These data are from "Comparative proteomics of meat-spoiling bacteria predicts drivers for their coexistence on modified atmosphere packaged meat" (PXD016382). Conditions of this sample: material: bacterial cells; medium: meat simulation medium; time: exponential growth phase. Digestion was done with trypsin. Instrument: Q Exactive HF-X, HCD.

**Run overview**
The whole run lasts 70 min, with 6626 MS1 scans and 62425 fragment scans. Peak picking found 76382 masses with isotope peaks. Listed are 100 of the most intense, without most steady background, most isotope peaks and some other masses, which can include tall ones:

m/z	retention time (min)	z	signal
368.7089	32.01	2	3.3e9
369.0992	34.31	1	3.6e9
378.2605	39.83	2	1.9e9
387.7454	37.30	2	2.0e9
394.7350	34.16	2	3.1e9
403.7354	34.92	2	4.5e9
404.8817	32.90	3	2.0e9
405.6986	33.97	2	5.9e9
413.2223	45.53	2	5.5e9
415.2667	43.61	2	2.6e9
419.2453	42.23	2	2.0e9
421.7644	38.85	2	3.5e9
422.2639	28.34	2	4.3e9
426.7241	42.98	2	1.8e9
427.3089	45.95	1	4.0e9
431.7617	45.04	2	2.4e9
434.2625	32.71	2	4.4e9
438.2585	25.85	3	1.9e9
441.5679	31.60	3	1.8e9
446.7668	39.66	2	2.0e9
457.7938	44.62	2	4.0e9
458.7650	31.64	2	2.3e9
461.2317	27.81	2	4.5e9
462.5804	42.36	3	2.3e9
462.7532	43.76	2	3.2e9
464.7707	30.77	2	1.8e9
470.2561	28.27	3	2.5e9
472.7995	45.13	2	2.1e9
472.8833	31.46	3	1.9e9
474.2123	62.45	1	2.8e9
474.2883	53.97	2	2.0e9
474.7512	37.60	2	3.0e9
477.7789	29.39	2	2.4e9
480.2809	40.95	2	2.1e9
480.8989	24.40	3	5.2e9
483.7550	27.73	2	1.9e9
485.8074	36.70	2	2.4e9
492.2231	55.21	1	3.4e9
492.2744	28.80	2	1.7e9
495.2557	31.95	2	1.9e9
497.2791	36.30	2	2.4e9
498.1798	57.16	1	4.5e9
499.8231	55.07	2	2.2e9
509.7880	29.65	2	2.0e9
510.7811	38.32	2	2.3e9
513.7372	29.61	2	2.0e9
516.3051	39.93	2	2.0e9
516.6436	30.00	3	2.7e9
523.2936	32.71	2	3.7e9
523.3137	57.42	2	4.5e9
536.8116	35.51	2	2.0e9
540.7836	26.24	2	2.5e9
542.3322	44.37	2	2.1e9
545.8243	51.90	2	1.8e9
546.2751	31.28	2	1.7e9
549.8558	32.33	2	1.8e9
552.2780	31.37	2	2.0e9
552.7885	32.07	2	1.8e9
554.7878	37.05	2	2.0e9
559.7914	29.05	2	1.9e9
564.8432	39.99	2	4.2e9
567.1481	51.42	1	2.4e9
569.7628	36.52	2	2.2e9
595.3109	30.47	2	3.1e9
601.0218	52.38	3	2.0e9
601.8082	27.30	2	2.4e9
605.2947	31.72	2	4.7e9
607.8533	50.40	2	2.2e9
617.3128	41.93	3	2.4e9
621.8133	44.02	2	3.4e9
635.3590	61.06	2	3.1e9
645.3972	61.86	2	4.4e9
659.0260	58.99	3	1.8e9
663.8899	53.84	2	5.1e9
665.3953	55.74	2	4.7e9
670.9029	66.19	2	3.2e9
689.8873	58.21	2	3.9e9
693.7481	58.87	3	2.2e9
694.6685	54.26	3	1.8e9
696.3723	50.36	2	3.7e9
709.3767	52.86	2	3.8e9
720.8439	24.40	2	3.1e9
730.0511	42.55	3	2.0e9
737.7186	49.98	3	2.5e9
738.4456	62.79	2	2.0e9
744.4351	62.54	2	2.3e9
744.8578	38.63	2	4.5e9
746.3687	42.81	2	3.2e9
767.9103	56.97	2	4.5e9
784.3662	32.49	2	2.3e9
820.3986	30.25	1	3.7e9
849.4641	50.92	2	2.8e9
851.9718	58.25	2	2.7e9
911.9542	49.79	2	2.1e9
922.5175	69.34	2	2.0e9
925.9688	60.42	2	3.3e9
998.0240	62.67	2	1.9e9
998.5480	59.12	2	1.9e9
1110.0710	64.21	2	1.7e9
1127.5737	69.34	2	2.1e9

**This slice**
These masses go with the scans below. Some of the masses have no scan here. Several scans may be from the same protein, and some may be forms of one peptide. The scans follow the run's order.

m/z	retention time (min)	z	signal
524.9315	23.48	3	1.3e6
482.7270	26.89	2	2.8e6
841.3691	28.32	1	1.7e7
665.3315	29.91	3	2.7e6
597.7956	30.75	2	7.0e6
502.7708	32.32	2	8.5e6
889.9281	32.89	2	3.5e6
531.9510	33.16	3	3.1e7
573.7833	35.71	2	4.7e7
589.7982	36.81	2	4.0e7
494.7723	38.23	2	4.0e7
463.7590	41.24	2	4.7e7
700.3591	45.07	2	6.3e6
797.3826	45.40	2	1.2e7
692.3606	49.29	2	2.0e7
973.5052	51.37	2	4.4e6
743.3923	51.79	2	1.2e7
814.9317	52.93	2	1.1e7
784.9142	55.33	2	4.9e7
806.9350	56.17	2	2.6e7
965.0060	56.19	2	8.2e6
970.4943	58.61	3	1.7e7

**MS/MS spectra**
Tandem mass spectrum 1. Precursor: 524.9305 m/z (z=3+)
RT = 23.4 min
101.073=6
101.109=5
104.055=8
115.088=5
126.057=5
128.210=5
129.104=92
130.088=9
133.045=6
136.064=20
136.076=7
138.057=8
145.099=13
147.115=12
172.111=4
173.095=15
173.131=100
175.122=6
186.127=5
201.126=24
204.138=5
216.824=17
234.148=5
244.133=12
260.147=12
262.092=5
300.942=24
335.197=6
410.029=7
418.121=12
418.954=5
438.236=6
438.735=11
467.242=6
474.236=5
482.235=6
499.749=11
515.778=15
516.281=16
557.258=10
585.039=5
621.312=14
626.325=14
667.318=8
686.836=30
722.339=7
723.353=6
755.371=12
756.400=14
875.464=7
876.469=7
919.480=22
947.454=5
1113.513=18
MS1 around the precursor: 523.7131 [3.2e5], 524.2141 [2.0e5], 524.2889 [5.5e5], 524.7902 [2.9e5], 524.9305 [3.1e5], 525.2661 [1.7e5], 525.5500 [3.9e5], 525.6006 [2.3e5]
Call: TVMKN[+0.9840]DKEYQTSK
Match confidence: 99%
Protein: CamS family sex pheromone protein (RAK27_08380, A0AAW9K4Q2)
Peaks accounted for: a2 at 173.13; y1-H2O at 129.10; y11++ at 686.84; b2 at 201.13; y9 at 1113.51; y10++ at 621.31; y5 at 626.33; y1 at 147.12; y6 at 755.37; KN[+0.9840] internal at 244.13; MK internal at 260.15; y8++ at 499.75; y9++ at 557.26; y1-NH3 at 130.09; Imm-M at 104.06; Imm-Y at 136.08; Imm-Q at 101.07; y3 at 335.20; b8 at 947.45; y2 at 234.15; b8++ at 474.24; Imm-K at 101.11

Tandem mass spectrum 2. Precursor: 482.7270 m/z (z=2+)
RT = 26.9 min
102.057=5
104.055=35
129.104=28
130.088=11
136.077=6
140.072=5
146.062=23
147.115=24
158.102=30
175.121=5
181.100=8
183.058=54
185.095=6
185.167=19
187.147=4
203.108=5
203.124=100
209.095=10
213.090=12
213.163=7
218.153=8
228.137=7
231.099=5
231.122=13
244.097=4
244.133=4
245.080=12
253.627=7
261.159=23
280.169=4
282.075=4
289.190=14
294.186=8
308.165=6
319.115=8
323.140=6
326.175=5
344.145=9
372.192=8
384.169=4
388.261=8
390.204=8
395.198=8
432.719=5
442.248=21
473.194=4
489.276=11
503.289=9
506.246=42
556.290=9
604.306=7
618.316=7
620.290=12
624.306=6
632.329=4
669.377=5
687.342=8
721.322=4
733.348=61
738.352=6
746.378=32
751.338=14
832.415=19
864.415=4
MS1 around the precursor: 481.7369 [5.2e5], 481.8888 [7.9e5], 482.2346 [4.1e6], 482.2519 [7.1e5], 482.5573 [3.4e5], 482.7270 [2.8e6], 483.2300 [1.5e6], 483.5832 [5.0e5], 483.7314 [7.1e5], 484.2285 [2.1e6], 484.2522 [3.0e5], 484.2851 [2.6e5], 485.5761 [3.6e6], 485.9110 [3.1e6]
Call: EPNSNEFK
Match confidence: 70%
Protein: CamS family sex pheromone protein (RAK27_08380, A0AAW9K4Q2), if the peptide is right
Peaks accounted for: y1 at 147.12; y1-NH3 at 130.09; b2-H2O at 209.10; y2 at 294.19; y6 at 738.35; b3-H2O at 323.14; y5 at 624.31; a1 at 102.06; y6-NH3 at 721.32

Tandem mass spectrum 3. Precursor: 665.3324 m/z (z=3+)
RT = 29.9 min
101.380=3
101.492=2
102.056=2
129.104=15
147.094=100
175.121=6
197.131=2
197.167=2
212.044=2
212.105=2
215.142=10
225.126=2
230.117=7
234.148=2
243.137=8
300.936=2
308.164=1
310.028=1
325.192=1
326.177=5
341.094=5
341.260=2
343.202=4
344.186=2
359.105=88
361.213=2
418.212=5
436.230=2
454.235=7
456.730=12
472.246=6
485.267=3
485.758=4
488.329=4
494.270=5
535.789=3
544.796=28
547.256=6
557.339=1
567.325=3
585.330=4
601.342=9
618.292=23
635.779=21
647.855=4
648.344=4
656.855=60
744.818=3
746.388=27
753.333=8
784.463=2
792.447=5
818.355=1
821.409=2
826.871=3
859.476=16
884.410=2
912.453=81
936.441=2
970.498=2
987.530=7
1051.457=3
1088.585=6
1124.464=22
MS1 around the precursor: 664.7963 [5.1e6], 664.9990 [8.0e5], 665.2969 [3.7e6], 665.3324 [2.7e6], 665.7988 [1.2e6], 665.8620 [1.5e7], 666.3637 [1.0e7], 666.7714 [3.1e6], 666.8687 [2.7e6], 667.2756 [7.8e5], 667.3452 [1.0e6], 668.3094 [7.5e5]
Call: KVIFPNNEDDSNEEKSK selected as M+1
Match confidence: 85%
Protein: CamS family sex pheromone protein (RAK27_08380, A0AAW9K4Q2)
Peaks accounted for: y1-H2O at 129.10; y13++ at 753.33; b4 at 488.33; y14++ at 826.87; y13-NH3++ at 744.82; y9 at 1051.46; b3 at 341.26; y7 at 821.41; y2 at 234.15; Imm-E at 102.06; y8 at 936.44; y14-NH3++ at 818.36

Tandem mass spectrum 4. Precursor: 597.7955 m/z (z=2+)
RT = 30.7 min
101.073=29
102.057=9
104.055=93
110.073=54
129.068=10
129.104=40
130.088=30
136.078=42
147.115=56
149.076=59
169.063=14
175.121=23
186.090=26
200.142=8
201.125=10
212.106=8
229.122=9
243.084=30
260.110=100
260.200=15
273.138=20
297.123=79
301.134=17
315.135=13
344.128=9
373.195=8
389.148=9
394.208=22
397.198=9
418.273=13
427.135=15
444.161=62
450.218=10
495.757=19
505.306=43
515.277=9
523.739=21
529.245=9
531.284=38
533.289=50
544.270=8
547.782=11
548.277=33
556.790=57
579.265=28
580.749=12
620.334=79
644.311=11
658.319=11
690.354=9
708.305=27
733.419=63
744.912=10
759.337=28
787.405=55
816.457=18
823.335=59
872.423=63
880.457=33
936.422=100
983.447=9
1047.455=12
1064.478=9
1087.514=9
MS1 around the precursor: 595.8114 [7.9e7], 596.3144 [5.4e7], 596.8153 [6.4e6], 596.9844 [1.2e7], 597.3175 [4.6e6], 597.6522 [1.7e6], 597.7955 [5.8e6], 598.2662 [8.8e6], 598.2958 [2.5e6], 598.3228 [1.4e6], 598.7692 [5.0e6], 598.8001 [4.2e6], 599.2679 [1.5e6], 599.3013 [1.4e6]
Call: EGQM[+15.9949]LDSGTIK
Match confidence: 99%
Protein: CamS family sex pheromone protein (RAK27_08380, A0AAW9K4Q2)
Peaks accounted for: Imm-M at 104.06; y6 at 620.33; b3-H2O at 297.12; y7 at 733.42; b4-H2O at 444.16; y1 at 147.12; y5 at 505.31; y1-H2O at 129.10; y8 at 880.46; y1-NH3 at 130.09; Imm-Q at 101.07; y9-H2O++ at 495.76; y8-CH4SO at 816.46; y2 at 260.20; b2-H2O at 169.06; y4 at 418.27; b3 at 315.14; a1 at 102.06
Probably co-isolated: MQLDEEM[+15.9949]QR (2+, m/z 598.26): y1 at 175.12; b2 at 260.11; b3 at 373.20; y3 at 450.22; y4 at 579.27; y5 at 708.31; y6 at 823.34; y7 at 936.42; y8 at 1064.48

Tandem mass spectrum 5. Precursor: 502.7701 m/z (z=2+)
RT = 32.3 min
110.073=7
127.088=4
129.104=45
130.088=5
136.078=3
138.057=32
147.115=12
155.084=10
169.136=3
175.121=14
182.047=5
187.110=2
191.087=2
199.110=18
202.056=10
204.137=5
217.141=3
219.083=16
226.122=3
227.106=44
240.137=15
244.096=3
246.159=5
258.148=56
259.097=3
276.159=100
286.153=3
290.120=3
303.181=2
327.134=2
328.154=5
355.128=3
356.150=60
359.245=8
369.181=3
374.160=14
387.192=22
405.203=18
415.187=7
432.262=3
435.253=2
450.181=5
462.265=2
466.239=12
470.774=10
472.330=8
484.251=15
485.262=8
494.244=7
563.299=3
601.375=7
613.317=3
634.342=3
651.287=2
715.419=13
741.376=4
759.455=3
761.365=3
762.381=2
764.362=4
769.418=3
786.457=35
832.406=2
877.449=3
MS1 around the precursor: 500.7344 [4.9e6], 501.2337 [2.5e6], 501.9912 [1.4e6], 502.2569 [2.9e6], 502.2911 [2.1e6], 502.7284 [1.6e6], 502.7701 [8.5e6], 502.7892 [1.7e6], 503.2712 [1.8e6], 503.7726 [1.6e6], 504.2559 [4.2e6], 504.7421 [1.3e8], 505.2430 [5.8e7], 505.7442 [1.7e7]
Call: AM[+15.9949]ANEIIAR
Match confidence: 99%
Protein: CamS family sex pheromone protein (RAK27_08380, A0AAW9K4Q2)
Peaks accounted for: y7 at 786.46; b2 at 219.08; y1 at 175.12; y6 at 715.42; b2-CH4SO at 155.08; y4 at 472.33; y3 at 359.25; y5 at 601.38; y2 at 246.16; b7-H2O at 741.38; b3-CH4SO at 226.12; b3 at 290.12; a2 at 191.09

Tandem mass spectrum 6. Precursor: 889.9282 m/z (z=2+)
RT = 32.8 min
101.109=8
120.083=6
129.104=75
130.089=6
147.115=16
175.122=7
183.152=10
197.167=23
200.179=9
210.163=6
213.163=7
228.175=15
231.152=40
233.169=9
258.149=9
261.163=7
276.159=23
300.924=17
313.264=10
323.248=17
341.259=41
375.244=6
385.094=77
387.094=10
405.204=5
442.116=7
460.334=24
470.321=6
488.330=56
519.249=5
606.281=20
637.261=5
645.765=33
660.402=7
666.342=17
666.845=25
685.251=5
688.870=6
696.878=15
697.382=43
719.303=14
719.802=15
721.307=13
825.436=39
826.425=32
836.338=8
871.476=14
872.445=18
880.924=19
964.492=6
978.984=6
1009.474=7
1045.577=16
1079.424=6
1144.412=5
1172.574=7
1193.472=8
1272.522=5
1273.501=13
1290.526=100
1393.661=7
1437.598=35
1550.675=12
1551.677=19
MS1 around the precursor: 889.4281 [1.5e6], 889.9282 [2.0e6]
Call: KVIFPNNEDDSNEEK selected as M+1
Match confidence: 99%
Protein: CamS family sex pheromone protein (RAK27_08380, A0AAW9K4Q2)
Peaks accounted for: y11 at 1290.53; y1-H2O at 129.10; b4 at 488.33; b3 at 341.26; y12 at 1437.60; y11++ at 645.77; a4 at 460.33; y2 at 276.16; y5 at 606.28; y13 isotope at 1551.68; b3-H2O at 323.25; y1 at 147.12; b2 at 228.18; y12++ isotope at 719.80; y12++ at 719.30; y6 at 721.31; y11-NH3 at 1273.50; y13 at 1550.68; a3 at 313.26; y2-H2O at 258.15; IF-CO internal at 233.17; a2 at 200.18; a1 at 101.11; y7 at 836.34; y10 at 1193.47; VI internal at 213.16; b10 at 1172.57; IF internal at 261.16; b2-H2O at 210.16; Imm-F at 120.08; y9 at 1079.42; y1-NH3 at 130.09; b4-H2O at 470.32; y3 at 405.20; y4 at 519.25; PNNEDD internal at 685.25; y11-H2O at 1272.52

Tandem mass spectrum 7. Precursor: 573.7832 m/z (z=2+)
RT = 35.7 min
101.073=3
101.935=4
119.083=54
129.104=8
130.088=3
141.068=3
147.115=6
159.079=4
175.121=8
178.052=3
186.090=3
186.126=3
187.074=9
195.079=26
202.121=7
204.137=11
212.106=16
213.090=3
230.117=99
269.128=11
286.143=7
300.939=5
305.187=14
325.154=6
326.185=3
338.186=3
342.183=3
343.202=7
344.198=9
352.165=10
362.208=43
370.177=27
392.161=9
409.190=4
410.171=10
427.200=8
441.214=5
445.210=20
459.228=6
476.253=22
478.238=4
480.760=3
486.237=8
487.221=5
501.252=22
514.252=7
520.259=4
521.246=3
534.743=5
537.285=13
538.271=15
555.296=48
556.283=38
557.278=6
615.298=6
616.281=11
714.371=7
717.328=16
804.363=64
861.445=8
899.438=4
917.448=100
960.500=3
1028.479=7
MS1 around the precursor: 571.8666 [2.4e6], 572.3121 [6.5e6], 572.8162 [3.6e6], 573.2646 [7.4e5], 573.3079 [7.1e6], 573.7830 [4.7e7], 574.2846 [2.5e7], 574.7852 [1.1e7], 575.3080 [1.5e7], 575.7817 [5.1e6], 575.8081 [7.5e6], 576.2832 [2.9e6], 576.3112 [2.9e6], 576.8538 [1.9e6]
Call: TQLSTDYYR
Match confidence: 99%
Protein: CamS family sex pheromone protein (RAK27_08380, A0AAW9K4Q2)
Peaks accounted for: y7 at 917.45; b2 at 230.12; y6 at 804.36; y3 at 501.25; y5 at 717.33; b2-H2O at 212.11; y4 at 616.28; y1 at 175.12; b3 at 343.20; a2 at 202.12; b5-NH3 at 514.25; y8-NH3 at 1028.48; y7++ at 459.23; y7-H2O at 899.44; y2 at 338.19; Imm-Q at 101.07; b2-NH3 at 213.09

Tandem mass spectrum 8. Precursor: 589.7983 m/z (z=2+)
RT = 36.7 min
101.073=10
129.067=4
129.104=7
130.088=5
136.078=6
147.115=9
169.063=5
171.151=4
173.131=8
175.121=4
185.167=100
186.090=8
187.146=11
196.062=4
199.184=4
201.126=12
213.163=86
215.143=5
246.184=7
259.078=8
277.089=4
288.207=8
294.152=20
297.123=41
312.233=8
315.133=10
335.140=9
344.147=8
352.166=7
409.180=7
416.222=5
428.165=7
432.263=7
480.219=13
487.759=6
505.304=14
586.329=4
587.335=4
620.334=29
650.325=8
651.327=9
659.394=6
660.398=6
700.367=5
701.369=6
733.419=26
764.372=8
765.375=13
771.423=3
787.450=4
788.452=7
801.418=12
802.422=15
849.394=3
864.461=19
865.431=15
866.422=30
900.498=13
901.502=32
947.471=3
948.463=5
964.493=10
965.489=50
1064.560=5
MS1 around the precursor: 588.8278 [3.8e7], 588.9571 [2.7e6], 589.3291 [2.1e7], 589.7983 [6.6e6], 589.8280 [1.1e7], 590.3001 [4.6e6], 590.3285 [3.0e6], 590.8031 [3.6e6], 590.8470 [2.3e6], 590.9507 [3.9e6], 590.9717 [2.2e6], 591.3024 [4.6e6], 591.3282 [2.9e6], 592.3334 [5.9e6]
Relative to scan 4, this peptide measures about 15.99 Da lighter. Recurring here: scan 4's b3, y1, y5, y6 and y7. Shifted by that mass: scan 4's y8 to 864.46.
Call: EGQMLDSGTIK
Match confidence: 99%
Protein: CamS family sex pheromone protein (RAK27_08380, A0AAW9K4Q2)
Peaks accounted for: b3-H2O at 297.12; y6 at 620.33; y7 at 733.42; y8 at 864.46; y5 at 505.30; b3 at 315.13; Imm-Q at 101.07; y1 at 147.12; b4-H2O at 428.17; y1-H2O at 129.10; y9-H2O++ at 487.76; b2-H2O at 169.06; y1-NH3 at 130.09
Probably co-isolated: IVVTNGIADM[+15.9949]K (2+, m/z 588.83): b2 at 213.16; y2 at 294.15; b3 at 312.23; y3 at 409.18; y4 at 480.22; y6 at 650.33; y7 at 764.37; y9 at 964.49

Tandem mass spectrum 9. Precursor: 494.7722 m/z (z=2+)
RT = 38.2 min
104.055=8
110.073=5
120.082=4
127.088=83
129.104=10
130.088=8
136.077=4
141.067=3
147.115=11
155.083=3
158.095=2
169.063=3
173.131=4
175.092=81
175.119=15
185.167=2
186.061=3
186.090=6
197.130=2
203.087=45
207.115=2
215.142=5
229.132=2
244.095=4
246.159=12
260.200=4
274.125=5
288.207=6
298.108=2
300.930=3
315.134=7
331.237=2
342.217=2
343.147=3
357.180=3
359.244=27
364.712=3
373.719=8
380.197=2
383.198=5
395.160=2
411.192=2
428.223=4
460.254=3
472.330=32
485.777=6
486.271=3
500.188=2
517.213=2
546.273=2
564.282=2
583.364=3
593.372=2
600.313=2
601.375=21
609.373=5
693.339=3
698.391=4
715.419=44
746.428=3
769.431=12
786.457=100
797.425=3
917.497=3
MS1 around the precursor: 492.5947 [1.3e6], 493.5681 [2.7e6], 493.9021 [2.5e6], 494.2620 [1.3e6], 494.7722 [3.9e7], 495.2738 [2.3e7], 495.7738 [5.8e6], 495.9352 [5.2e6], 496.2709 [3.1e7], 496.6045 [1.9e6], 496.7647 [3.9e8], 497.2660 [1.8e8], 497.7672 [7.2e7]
Compared with scan 5, this peptide measures about 16.00 Da lighter. The peaks in common include that scan's y1, y2, y3, y4, y5, y6 and y7. Moved by the same mass: scan 5's b2 to 203.09, b3 to 274.13.
Call: AMANEIIAR
Match confidence: 99%
Protein: CamS family sex pheromone protein (RAK27_08380, A0AAW9K4Q2)
Peaks accounted for: y7 at 786.46; a2 at 175.09; b2 at 203.09; y6 at 715.42; y4 at 472.33; y3 at 359.24; y5 at 601.38; y1 at 175.12; y7-NH3 at 769.43; y2 at 246.16; Imm-M at 104.06; ANE internal at 315.13; AN internal at 186.09; b3 at 274.13; NE internal at 244.10; y6-NH3 at 698.39; y8 at 917.50; NEI internal at 357.18; y5-H2O at 583.36; y2-NH3 at 229.13; y3-NH3 at 342.22; b5-NH3 at 500.19; y1-NH3 at 158.10; b5 at 517.21

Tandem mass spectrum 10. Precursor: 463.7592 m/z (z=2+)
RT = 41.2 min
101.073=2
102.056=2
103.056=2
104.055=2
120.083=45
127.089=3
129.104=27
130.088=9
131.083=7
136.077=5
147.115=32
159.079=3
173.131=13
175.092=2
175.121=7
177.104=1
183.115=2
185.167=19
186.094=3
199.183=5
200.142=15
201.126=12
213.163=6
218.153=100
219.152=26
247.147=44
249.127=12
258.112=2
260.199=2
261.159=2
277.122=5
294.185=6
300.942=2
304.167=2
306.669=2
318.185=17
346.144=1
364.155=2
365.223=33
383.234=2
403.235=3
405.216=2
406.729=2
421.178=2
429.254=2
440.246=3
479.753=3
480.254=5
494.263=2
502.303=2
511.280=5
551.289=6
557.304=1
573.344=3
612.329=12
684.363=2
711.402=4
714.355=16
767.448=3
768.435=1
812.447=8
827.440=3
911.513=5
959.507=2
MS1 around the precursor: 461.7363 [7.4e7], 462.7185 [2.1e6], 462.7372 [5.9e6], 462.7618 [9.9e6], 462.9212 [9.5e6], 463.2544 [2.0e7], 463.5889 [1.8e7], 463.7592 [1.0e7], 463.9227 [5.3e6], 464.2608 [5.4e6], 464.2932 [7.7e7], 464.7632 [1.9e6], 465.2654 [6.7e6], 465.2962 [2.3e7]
Call: VLYGAEFK
Match confidence: 99%
Protein: CamS family sex pheromone protein (RAK27_08380, A0AAW9K4Q2)
Peaks accounted for: Imm-F at 120.08; y1 at 147.12; y1-H2O at 129.10; a2 at 185.17; y6 at 714.36; y1-NH3 at 130.09; y5 at 551.29; b2 at 213.16; y2 at 294.19; Imm-Y at 136.08; y7 at 827.44; y4 at 494.26; Imm-E at 102.06; GAE internal at 258.11; YGAE internal at 421.18; y3-H2O at 405.22

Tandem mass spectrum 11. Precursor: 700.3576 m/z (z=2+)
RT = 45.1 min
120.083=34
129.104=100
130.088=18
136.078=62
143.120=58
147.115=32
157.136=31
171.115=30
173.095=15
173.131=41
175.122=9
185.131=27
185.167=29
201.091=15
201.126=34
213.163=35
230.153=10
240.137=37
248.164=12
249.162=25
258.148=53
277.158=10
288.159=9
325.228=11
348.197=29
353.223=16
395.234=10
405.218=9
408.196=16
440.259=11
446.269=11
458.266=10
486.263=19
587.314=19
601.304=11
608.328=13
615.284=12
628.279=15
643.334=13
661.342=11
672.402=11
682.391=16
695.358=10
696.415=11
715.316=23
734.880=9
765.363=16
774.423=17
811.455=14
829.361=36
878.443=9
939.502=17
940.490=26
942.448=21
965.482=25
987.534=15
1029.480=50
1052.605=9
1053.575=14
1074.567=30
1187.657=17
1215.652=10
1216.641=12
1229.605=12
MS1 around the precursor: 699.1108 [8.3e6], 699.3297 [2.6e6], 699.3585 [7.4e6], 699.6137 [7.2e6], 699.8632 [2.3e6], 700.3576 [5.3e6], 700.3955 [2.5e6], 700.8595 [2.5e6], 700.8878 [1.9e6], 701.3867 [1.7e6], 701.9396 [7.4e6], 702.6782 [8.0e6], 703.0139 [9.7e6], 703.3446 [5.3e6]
Call: GISLSLNSGYNM[+15.9949]K
Match confidence: 99%
Protein: CamS family sex pheromone protein (RAK27_08380, A0AAW9K4Q2)
Peaks accounted for: y1-H2O at 129.10; Imm-Y at 136.08; a2 at 143.12; b3 at 258.15; y9 at 1029.48; b3-H2O at 240.14; y7 at 829.36; y1 at 147.12; b2 at 171.12; y9-CH4SO at 965.48; y6 at 715.32; y8 at 942.45; y1-NH3 at 130.09; b4-H2O at 353.22; y7-CH4SO at 765.36; y3 at 408.20; y5 at 628.28; y11 at 1229.61; b5-H2O at 440.26; b5 at 458.27; a3 at 230.15; SLS internal at 288.16; y8-CH4SO at 878.44
Probably co-isolated: VLLSGGVIQQETR (2+, m/z 700.41): y1 at 175.12; b2 at 213.16; y3 at 405.22; y6 at 774.42; y9 at 987.53; y10 at 1074.57; y11 at 1187.66

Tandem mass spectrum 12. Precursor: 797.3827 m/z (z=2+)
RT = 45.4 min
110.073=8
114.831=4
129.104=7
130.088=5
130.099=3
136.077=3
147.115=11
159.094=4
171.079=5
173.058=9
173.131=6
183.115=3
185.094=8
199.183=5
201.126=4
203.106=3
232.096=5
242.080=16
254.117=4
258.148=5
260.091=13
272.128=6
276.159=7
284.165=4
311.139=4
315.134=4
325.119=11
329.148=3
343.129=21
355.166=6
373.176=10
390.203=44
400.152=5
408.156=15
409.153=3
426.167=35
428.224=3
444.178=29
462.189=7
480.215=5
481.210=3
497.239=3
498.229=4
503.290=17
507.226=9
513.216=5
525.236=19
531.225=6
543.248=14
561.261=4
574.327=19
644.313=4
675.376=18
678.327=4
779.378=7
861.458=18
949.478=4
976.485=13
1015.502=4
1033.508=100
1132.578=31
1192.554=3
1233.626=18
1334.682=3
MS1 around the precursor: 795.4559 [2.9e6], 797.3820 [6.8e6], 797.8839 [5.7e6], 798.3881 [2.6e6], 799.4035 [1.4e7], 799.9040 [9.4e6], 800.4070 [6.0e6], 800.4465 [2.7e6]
Call: DGSTTVGDWTAINEK
Match confidence: 99%
Protein: CamS family sex pheromone protein (RAK27_08380, A0AAW9K4Q2)
Peaks accounted for: y9 at 1033.51; y3 at 390.20; y10 at 1132.58; b5-H2O at 444.18; b4-H2O at 343.13; y5 at 574.33; y7 at 861.46; y11 at 1233.63; y6 at 675.38; y4 at 503.29; b3-H2O at 242.08; b6-H2O at 543.25; y8 at 976.49; b3 at 260.09; y1 at 147.12; y3-NH3 at 373.18; b2 at 173.06; TT-H2O internal at 185.09; b5 at 462.19; y2 at 276.16; y1-H2O at 129.10; VGD internal at 272.13; TV-CO internal at 173.13; y2-H2O at 258.15; a3 at 232.10; y1-NH3 at 130.09; TV internal at 201.13; y9-H2O at 1015.50; Imm-W at 159.09; b6 at 561.26; TV-H2O internal at 183.12; TT internal at 203.11; y12 at 1334.68

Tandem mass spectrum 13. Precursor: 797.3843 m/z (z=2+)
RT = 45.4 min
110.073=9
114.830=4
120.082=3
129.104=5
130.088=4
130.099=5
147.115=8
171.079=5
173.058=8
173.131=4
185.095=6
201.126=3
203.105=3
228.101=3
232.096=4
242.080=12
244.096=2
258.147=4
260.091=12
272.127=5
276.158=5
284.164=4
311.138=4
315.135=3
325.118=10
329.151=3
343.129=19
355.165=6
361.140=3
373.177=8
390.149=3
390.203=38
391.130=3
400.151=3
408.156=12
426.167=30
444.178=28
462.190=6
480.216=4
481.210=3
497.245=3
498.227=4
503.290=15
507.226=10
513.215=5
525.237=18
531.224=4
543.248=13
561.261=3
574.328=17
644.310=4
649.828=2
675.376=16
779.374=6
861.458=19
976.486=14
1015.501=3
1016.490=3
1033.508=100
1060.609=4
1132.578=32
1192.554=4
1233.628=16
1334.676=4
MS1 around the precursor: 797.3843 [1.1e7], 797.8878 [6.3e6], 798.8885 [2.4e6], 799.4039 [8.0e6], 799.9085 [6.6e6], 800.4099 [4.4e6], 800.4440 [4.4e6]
Same precursor as scan 12 and at about the same time. Recurring here: scan 12's y5, y6, y7, y8, y9, y10, y11 and y12.
Call: DGSTTVGDWTAINEK
Match confidence: 99%
Protein: CamS family sex pheromone protein (RAK27_08380, A0AAW9K4Q2)
Peaks accounted for: y9 at 1033.51; y3 at 390.20; y10 at 1132.58; b5-H2O at 444.18; b4-H2O at 343.13; y7 at 861.46; y5 at 574.33; y11 at 1233.63; y6 at 675.38; y4 at 503.29; y8 at 976.49; b6-H2O at 543.25; b3 at 260.09; b3-H2O at 242.08; y3-NH3 at 373.18; y1 at 147.12; b2 at 173.06; b5 at 462.19; TT-H2O internal at 185.10; VGD internal at 272.13; y2 at 276.16; y1-H2O at 129.10; TV-CO internal at 173.13; y2-H2O at 258.15; a3 at 232.10; y12 at 1334.68; y1-NH3 at 130.09; TV internal at 201.13; y9-NH3 at 1016.49; b4 at 361.14; TT internal at 203.11; b6 at 561.26; y9-H2O at 1015.50; NE internal at 244.10

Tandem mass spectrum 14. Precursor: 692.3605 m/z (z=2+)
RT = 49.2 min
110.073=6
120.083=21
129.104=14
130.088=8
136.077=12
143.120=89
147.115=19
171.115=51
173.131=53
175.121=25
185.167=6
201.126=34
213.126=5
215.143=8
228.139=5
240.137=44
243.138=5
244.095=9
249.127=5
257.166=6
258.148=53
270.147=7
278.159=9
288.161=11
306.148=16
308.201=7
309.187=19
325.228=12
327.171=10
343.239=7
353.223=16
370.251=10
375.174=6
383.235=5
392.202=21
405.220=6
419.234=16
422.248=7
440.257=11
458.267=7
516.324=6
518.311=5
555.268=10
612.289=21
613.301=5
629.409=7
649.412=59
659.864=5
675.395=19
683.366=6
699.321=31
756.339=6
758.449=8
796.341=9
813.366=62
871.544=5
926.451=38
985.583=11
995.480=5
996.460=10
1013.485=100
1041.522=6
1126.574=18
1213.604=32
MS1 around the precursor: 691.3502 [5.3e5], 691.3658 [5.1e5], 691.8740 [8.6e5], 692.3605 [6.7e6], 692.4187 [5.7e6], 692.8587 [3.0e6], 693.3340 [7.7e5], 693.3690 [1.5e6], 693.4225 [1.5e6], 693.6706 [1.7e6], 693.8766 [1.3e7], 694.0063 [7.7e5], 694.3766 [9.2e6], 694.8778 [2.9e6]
Compared with scan 11, the neutral mass is about 15.99 Da lighter. The peaks in common include scan 11's b2, b3, b5 and y1. Moved by the same mass: scan 11's y3 to 392.20, y5 to 612.29, y6 to 699.32, y7 to 813.37, y8 to 926.45.
Call: GISLSLNSGYNMK
Match confidence: 99%
Protein: CamS family sex pheromone protein (RAK27_08380, A0AAW9K4Q2)
Peaks accounted for: y9 at 1013.49; a2 at 143.12; y7 at 813.37; b3 at 258.15; IS-CO internal at 173.13; b2 at 171.12; b3-H2O at 240.14; y8 at 926.45; IS internal at 201.13; y11 at 1213.60; y6 at 699.32; y5 at 612.29; y3 at 392.20; y1 at 147.12; y10 at 1126.57; b4-H2O at 353.22; y1-H2O at 129.10; Imm-Y at 136.08; SLS internal at 288.16; b5-H2O at 440.26; y4 at 555.27; y9-NH3 at 996.46; y7-NH3 at 796.34; y2 at 278.16; y1-NH3 at 130.09; b5 at 458.27; SLS-H2O internal at 270.15; y3-NH3 at 375.17; y9-H2O at 995.48; LN internal at 228.14
Probably co-isolated: ENGVNLELGAQIK (2+, m/z 692.88): b2 at 244.10; y5 at 516.32; y6 at 629.41; y7 at 758.45; y9 at 985.58

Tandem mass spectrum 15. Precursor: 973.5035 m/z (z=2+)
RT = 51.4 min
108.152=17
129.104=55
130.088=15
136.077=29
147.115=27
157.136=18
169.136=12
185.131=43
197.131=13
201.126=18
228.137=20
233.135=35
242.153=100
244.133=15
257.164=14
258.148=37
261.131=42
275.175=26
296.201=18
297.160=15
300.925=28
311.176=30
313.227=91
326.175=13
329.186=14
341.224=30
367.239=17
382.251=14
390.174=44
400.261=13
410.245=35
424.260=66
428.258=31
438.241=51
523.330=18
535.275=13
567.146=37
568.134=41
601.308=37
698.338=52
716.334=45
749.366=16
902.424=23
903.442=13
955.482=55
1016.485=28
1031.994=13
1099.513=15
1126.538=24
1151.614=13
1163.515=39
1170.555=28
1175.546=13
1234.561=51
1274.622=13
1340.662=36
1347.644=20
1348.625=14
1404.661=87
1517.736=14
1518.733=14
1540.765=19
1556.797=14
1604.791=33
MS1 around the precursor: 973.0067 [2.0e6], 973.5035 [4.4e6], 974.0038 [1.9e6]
Call: LAGVSIGLAM[+15.9949]NSVDYYQK selected as M+1
Match confidence: 99%
Protein: CamS family sex pheromone protein (RAK27_08380, A0AAW9K4Q2)
Peaks accounted for: b3 at 242.15; a4 at 313.23; y12 at 1404.66; y1-H2O at 129.10; y3 at 438.24; y10 at 1234.56; y5 at 716.33; b2 at 185.13; y9 at 1163.52; y4 at 601.31; y2-NH3 at 258.15; y12-CH4SO at 1340.66; b5-H2O at 410.25; y14 at 1604.79; b5 at 428.26; b4 at 341.22; Imm-Y at 136.08; y10-CH4SO at 1170.56; y8 at 1016.49; y1 at 147.12; y2 at 275.18; y7 at 902.42; AGV internal at 228.14; y11 at 1347.64; b6-H2O at 523.33; SI internal at 201.13; a2 at 157.14; GVS internal at 244.13; y1-NH3 at 130.09; y9-CH4SO at 1099.51; y2-H2O at 257.16; y13 isotope at 1518.73; y13 at 1517.74; a5 at 400.26

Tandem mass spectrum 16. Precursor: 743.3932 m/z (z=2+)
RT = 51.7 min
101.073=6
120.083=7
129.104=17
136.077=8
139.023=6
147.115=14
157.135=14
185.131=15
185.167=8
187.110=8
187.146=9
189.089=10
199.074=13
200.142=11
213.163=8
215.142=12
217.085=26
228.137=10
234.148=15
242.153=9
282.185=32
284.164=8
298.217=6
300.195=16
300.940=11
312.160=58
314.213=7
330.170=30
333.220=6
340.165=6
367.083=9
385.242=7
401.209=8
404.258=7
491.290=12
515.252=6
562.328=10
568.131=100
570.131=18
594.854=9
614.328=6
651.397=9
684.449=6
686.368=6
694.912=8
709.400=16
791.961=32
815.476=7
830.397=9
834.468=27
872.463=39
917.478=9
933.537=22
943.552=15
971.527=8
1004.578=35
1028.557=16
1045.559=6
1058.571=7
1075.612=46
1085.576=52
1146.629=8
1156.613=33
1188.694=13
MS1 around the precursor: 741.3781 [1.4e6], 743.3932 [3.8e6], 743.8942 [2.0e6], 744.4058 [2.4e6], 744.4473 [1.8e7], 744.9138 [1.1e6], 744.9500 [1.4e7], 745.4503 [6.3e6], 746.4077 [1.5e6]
Call: DTLAGGVYFASAVSK
Match confidence: 99%
Protein: CamS family sex pheromone protein (RAK27_08380, A0AAW9K4Q2)
Peaks accounted for: b3-H2O at 312.16; y11 at 1085.58; y8 at 872.46; y12 at 1156.61; b3 at 330.17; b2 at 217.09; y1-H2O at 129.10; y7 at 709.40; y10 at 1028.56; y2 at 234.15; y1 at 147.12; b2-H2O at 199.07; y5 at 491.29; y6 at 562.33; a2 at 189.09; LAG internal at 242.15; Imm-Y at 136.08; b4 at 401.21; y9 at 971.53; Imm-F at 120.08; y4 at 404.26; b6 at 515.25; y3 at 333.22; b7 at 614.33

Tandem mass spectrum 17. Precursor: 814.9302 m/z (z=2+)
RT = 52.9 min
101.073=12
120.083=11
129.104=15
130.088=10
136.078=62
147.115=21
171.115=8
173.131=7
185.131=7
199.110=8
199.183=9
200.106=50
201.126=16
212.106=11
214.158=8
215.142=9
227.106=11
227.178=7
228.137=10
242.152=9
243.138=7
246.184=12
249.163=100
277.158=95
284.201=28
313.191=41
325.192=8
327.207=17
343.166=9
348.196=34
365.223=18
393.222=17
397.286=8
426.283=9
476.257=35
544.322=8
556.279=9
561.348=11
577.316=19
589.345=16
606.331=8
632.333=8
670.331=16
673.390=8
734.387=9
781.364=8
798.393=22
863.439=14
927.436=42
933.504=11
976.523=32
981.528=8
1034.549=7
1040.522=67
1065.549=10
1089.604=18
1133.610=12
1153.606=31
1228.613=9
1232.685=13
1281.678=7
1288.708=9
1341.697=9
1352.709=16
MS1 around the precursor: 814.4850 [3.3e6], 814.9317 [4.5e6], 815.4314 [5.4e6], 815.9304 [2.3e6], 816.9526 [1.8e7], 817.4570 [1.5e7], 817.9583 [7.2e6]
Call: YLAQILEQNYM[+15.9949]VK
Match confidence: 99%
Protein: CamS family sex pheromone protein (RAK27_08380, A0AAW9K4Q2)
Peaks accounted for: a2 at 249.16; b2 at 277.16; y8 at 1040.52; Imm-Y at 136.08; AQ internal at 200.11; y7 at 927.44; LAQ internal at 313.19; b4 at 476.26; b3 at 348.20; y8-CH4SO at 976.52; y9 at 1153.61; y6 at 798.39; y1 at 147.12; y9-CH4SO at 1089.60; y3 at 393.22; b5 at 589.35; y11 at 1352.71; y5 at 670.33; y1-H2O at 129.10; y7-CH4SO at 863.44; Imm-Q at 101.07; y2 at 246.18; a5 at 561.35; y1-NH3 at 130.09; LE-CO internal at 215.14; y11-CH4SO at 1288.71; IL-CO internal at 199.18; QI internal at 242.15; y6-NH3 at 781.36; QI-CO internal at 214.16; y10-H2O++ at 632.33; y5-CH4SO at 606.33; LE internal at 243.14; IL internal at 227.18; y10 at 1281.68; LA internal at 185.13

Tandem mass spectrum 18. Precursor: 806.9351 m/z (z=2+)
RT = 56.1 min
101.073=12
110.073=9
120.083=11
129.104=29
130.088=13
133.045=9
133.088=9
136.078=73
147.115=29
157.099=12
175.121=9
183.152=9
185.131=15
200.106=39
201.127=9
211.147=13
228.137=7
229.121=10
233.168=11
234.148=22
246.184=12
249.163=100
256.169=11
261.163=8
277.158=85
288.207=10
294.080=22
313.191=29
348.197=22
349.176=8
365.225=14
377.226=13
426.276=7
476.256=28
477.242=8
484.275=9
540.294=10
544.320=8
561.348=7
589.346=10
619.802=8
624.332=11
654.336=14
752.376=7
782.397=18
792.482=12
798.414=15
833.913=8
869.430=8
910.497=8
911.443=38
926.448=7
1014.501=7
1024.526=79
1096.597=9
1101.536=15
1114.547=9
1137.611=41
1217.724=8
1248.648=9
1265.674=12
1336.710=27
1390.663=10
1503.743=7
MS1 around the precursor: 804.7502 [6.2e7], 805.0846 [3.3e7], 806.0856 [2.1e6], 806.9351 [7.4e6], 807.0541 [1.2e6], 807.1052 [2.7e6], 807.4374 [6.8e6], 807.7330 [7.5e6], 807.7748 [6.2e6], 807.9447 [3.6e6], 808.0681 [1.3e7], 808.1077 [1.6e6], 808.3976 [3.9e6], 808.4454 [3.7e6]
Against scan 17, the neutral mass is about 15.99 Da lighter. The peaks in common include scan 17's b2, b3, b4, b5, y1 and y2. Shifted by that mass: scan 17's y3 to 377.23, y5 to 654.34, y6 to 782.40, y7 to 911.44, y8 to 1024.53.
Call: YLAQILEQNYMVK
Match confidence: 99%
Protein: CamS family sex pheromone protein (RAK27_08380, A0AAW9K4Q2)
Peaks accounted for: a2 at 249.16; b2 at 277.16; y8 at 1024.53; Imm-Y at 136.08; y9 at 1137.61; AQ internal at 200.11; y7 at 911.44; y1-H2O at 129.10; y1 at 147.12; LAQ internal at 313.19; b4 at 476.26; y11 at 1336.71; b3 at 348.20; y6 at 782.40; LA internal at 185.13; precursor-NH3++ at 798.41; y5 at 654.34; y1-NH3 at 130.09; y3 at 377.23; y10 at 1265.67; y2 at 246.18; Imm-Q at 101.07; y10-H2O++ at 624.33; b5 at 589.35; y4 at 540.29; y10-NH3 at 1248.65; LAQI internal at 426.28; a5 at 561.35
Probably co-isolated: GVVENANAYLFESNHDLEMLR (3+, m/z 807.73): b2 at 157.10; y1 at 175.12; b3 at 256.17; y2 at 288.21; y9 at 1114.55; y11 at 1390.66; y12 at 1503.74

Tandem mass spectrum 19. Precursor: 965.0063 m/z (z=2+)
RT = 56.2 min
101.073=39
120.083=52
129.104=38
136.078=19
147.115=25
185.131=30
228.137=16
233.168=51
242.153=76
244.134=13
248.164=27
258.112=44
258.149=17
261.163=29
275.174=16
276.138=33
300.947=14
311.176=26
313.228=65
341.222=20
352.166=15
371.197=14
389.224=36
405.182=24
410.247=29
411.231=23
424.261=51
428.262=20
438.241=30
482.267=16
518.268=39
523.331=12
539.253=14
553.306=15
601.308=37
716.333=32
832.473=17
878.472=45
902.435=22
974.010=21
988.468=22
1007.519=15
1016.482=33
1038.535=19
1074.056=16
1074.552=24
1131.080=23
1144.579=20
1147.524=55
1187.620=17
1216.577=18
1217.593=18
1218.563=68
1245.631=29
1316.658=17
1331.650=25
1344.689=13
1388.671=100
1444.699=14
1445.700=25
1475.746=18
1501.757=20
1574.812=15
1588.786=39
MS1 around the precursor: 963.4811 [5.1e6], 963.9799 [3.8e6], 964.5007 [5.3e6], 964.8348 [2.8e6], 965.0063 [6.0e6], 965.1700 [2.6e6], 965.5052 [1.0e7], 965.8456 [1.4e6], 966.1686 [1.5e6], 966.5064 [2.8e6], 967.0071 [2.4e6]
Call: LAGVSIGLAMNSVDYYQK
Match confidence: 99%
Protein: CamS family sex pheromone protein (RAK27_08380, A0AAW9K4Q2)
Peaks accounted for: y12 at 1388.67; b3 at 242.15; y10 at 1218.56; a4 at 313.23; y9 at 1147.52; Imm-Q at 101.07; y14 at 1588.79; y1-H2O at 129.10; y4 at 601.31; y8 at 1016.48; y5 at 716.33; y3 at 438.24; b2 at 185.13; b5-H2O at 410.25; y1 at 147.12; y11 at 1331.65; y7 at 902.44; b4 at 341.22; y13 at 1501.76; Imm-Y at 136.08; y2-NH3 at 258.15; y2 at 275.17; AGV internal at 228.14; GVS internal at 244.13; b6-H2O at 523.33
Probably co-isolated: IFQELNAEGTTIVMVTHEPEVAAYTK (3+, m/z 964.50): y2 at 248.16; b2 at 261.16; b3 at 389.22; y3 at 411.23; y4 at 482.27; b4 at 518.27; y5 at 553.31; y8 at 878.47; y9 at 1007.52; y10 at 1144.58; y11 at 1245.63; y12 at 1344.69; y13 at 1475.75; y14 at 1574.81

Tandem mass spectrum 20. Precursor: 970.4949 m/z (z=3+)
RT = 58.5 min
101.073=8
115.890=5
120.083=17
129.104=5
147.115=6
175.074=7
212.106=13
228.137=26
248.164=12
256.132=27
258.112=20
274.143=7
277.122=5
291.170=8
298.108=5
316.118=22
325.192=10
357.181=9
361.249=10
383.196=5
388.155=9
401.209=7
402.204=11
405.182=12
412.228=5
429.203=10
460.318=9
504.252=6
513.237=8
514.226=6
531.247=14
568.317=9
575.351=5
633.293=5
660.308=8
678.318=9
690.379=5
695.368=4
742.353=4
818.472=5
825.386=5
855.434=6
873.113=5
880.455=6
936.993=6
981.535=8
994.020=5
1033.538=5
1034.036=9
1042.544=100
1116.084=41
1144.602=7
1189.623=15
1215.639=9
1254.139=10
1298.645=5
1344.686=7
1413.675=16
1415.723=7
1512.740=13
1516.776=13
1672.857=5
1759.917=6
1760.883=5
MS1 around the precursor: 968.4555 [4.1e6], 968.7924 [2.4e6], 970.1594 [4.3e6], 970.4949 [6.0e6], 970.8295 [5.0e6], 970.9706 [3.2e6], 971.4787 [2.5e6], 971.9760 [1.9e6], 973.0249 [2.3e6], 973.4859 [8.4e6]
Call: SSVQEFFPNLSGVTAEAYYKDDVLTK selected as M+1
Match confidence: 99%
Protein: CamS family sex pheromone protein (RAK27_08380, A0AAW9K4Q2)
Peaks accounted for: y19++ at 1042.54; y20++ at 1116.08; b3-H2O at 256.13; VQ internal at 228.14; QE internal at 258.11; Imm-F at 120.08; y21++ at 1189.62; b5 at 531.25; y13 at 1516.78; PN internal at 212.11; y2 at 248.16; QEF internal at 405.18; b4 at 402.20; PNL internal at 325.19; y3 at 361.25; y22++ at 1254.14; y4 at 460.32; y19-NH3++ at 1034.04; VQE internal at 357.18; b6 at 678.32; PNLSGV internal at 568.32; y10 at 1215.64; b5-H2O at 513.24; y8 at 981.54; Imm-Q at 101.07; b6-H2O at 660.31; b2 at 175.07; b3 at 274.14; VTAE internal at 401.21; y11 at 1344.69; y9 at 1144.60; y12 at 1415.72; y17++ at 936.99; y16++ at 880.46; y16 at 1759.92; y1 at 147.12; VQEF internal at 504.25; b5-NH3 at 514.23; y18++ at 994.02; y7 at 818.47; y6 at 690.38; y15 at 1672.86; b7 at 825.39; EF internal at 277.12; y5 at 575.35; y1-H2O at 129.10; y19-H2O++ at 1033.54

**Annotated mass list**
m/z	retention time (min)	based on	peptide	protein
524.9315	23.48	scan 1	TVMKN[+0.9840]DKEYQTSK	CamS family sex pheromone protein (A0AAW9K4Q2)
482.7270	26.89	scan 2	EPNSNEFK (uncertain)	CamS family sex pheromone protein (A0AAW9K4Q2), if the peptide is right
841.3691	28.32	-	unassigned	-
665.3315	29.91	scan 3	KVIFPNNEDDSNEEKSK selected as M+1	CamS family sex pheromone protein (A0AAW9K4Q2)
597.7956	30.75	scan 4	EGQM[+15.9949]LDSGTIK	CamS family sex pheromone protein (A0AAW9K4Q2)
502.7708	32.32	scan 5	AM[+15.9949]ANEIIAR	CamS family sex pheromone protein (A0AAW9K4Q2)
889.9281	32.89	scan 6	KVIFPNNEDDSNEEK selected as M+1	CamS family sex pheromone protein (A0AAW9K4Q2)
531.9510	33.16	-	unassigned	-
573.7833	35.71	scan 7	TQLSTDYYR	CamS family sex pheromone protein (A0AAW9K4Q2)
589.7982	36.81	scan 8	EGQMLDSGTIK	CamS family sex pheromone protein (A0AAW9K4Q2)
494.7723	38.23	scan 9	AMANEIIAR	CamS family sex pheromone protein (A0AAW9K4Q2)
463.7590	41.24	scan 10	VLYGAEFK	CamS family sex pheromone protein (A0AAW9K4Q2)
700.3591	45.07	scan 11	GISLSLNSGYNM[+15.9949]K	CamS family sex pheromone protein (A0AAW9K4Q2)
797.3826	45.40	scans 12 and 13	DGSTTVGDWTAINEK	CamS family sex pheromone protein (A0AAW9K4Q2)
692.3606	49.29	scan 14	GISLSLNSGYNMK	CamS family sex pheromone protein (A0AAW9K4Q2)
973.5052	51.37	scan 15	LAGVSIGLAM[+15.9949]NSVDYYQK selected as M+1	CamS family sex pheromone protein (A0AAW9K4Q2)
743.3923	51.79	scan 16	DTLAGGVYFASAVSK	CamS family sex pheromone protein (A0AAW9K4Q2)
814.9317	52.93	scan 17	YLAQILEQNYM[+15.9949]VK	CamS family sex pheromone protein (A0AAW9K4Q2)
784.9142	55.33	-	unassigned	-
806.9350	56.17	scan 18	YLAQILEQNYMVK	CamS family sex pheromone protein (A0AAW9K4Q2)
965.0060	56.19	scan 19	LAGVSIGLAMNSVDYYQK	CamS family sex pheromone protein (A0AAW9K4Q2)
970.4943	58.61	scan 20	SSVQEFFPNLSGVTAEAYYKDDVLTK selected as M+1	CamS family sex pheromone protein (A0AAW9K4Q2)

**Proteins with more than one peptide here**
- Scans 1, 3, 4, 5, 6, 7, 8, 9, 10, 11, 12, 13, 14, 15, 16, 17, 18, 19 and 20: 13 peptides of CamS family sex pheromone protein (RAK27_08380, A0AAW9K4Q2). These scans cover residues 43-64, 67-79, 102-112, 150-162, 169-194, 208-216, 239-285 and 291-316 of its 380 residues. Scan 2 may belong here too.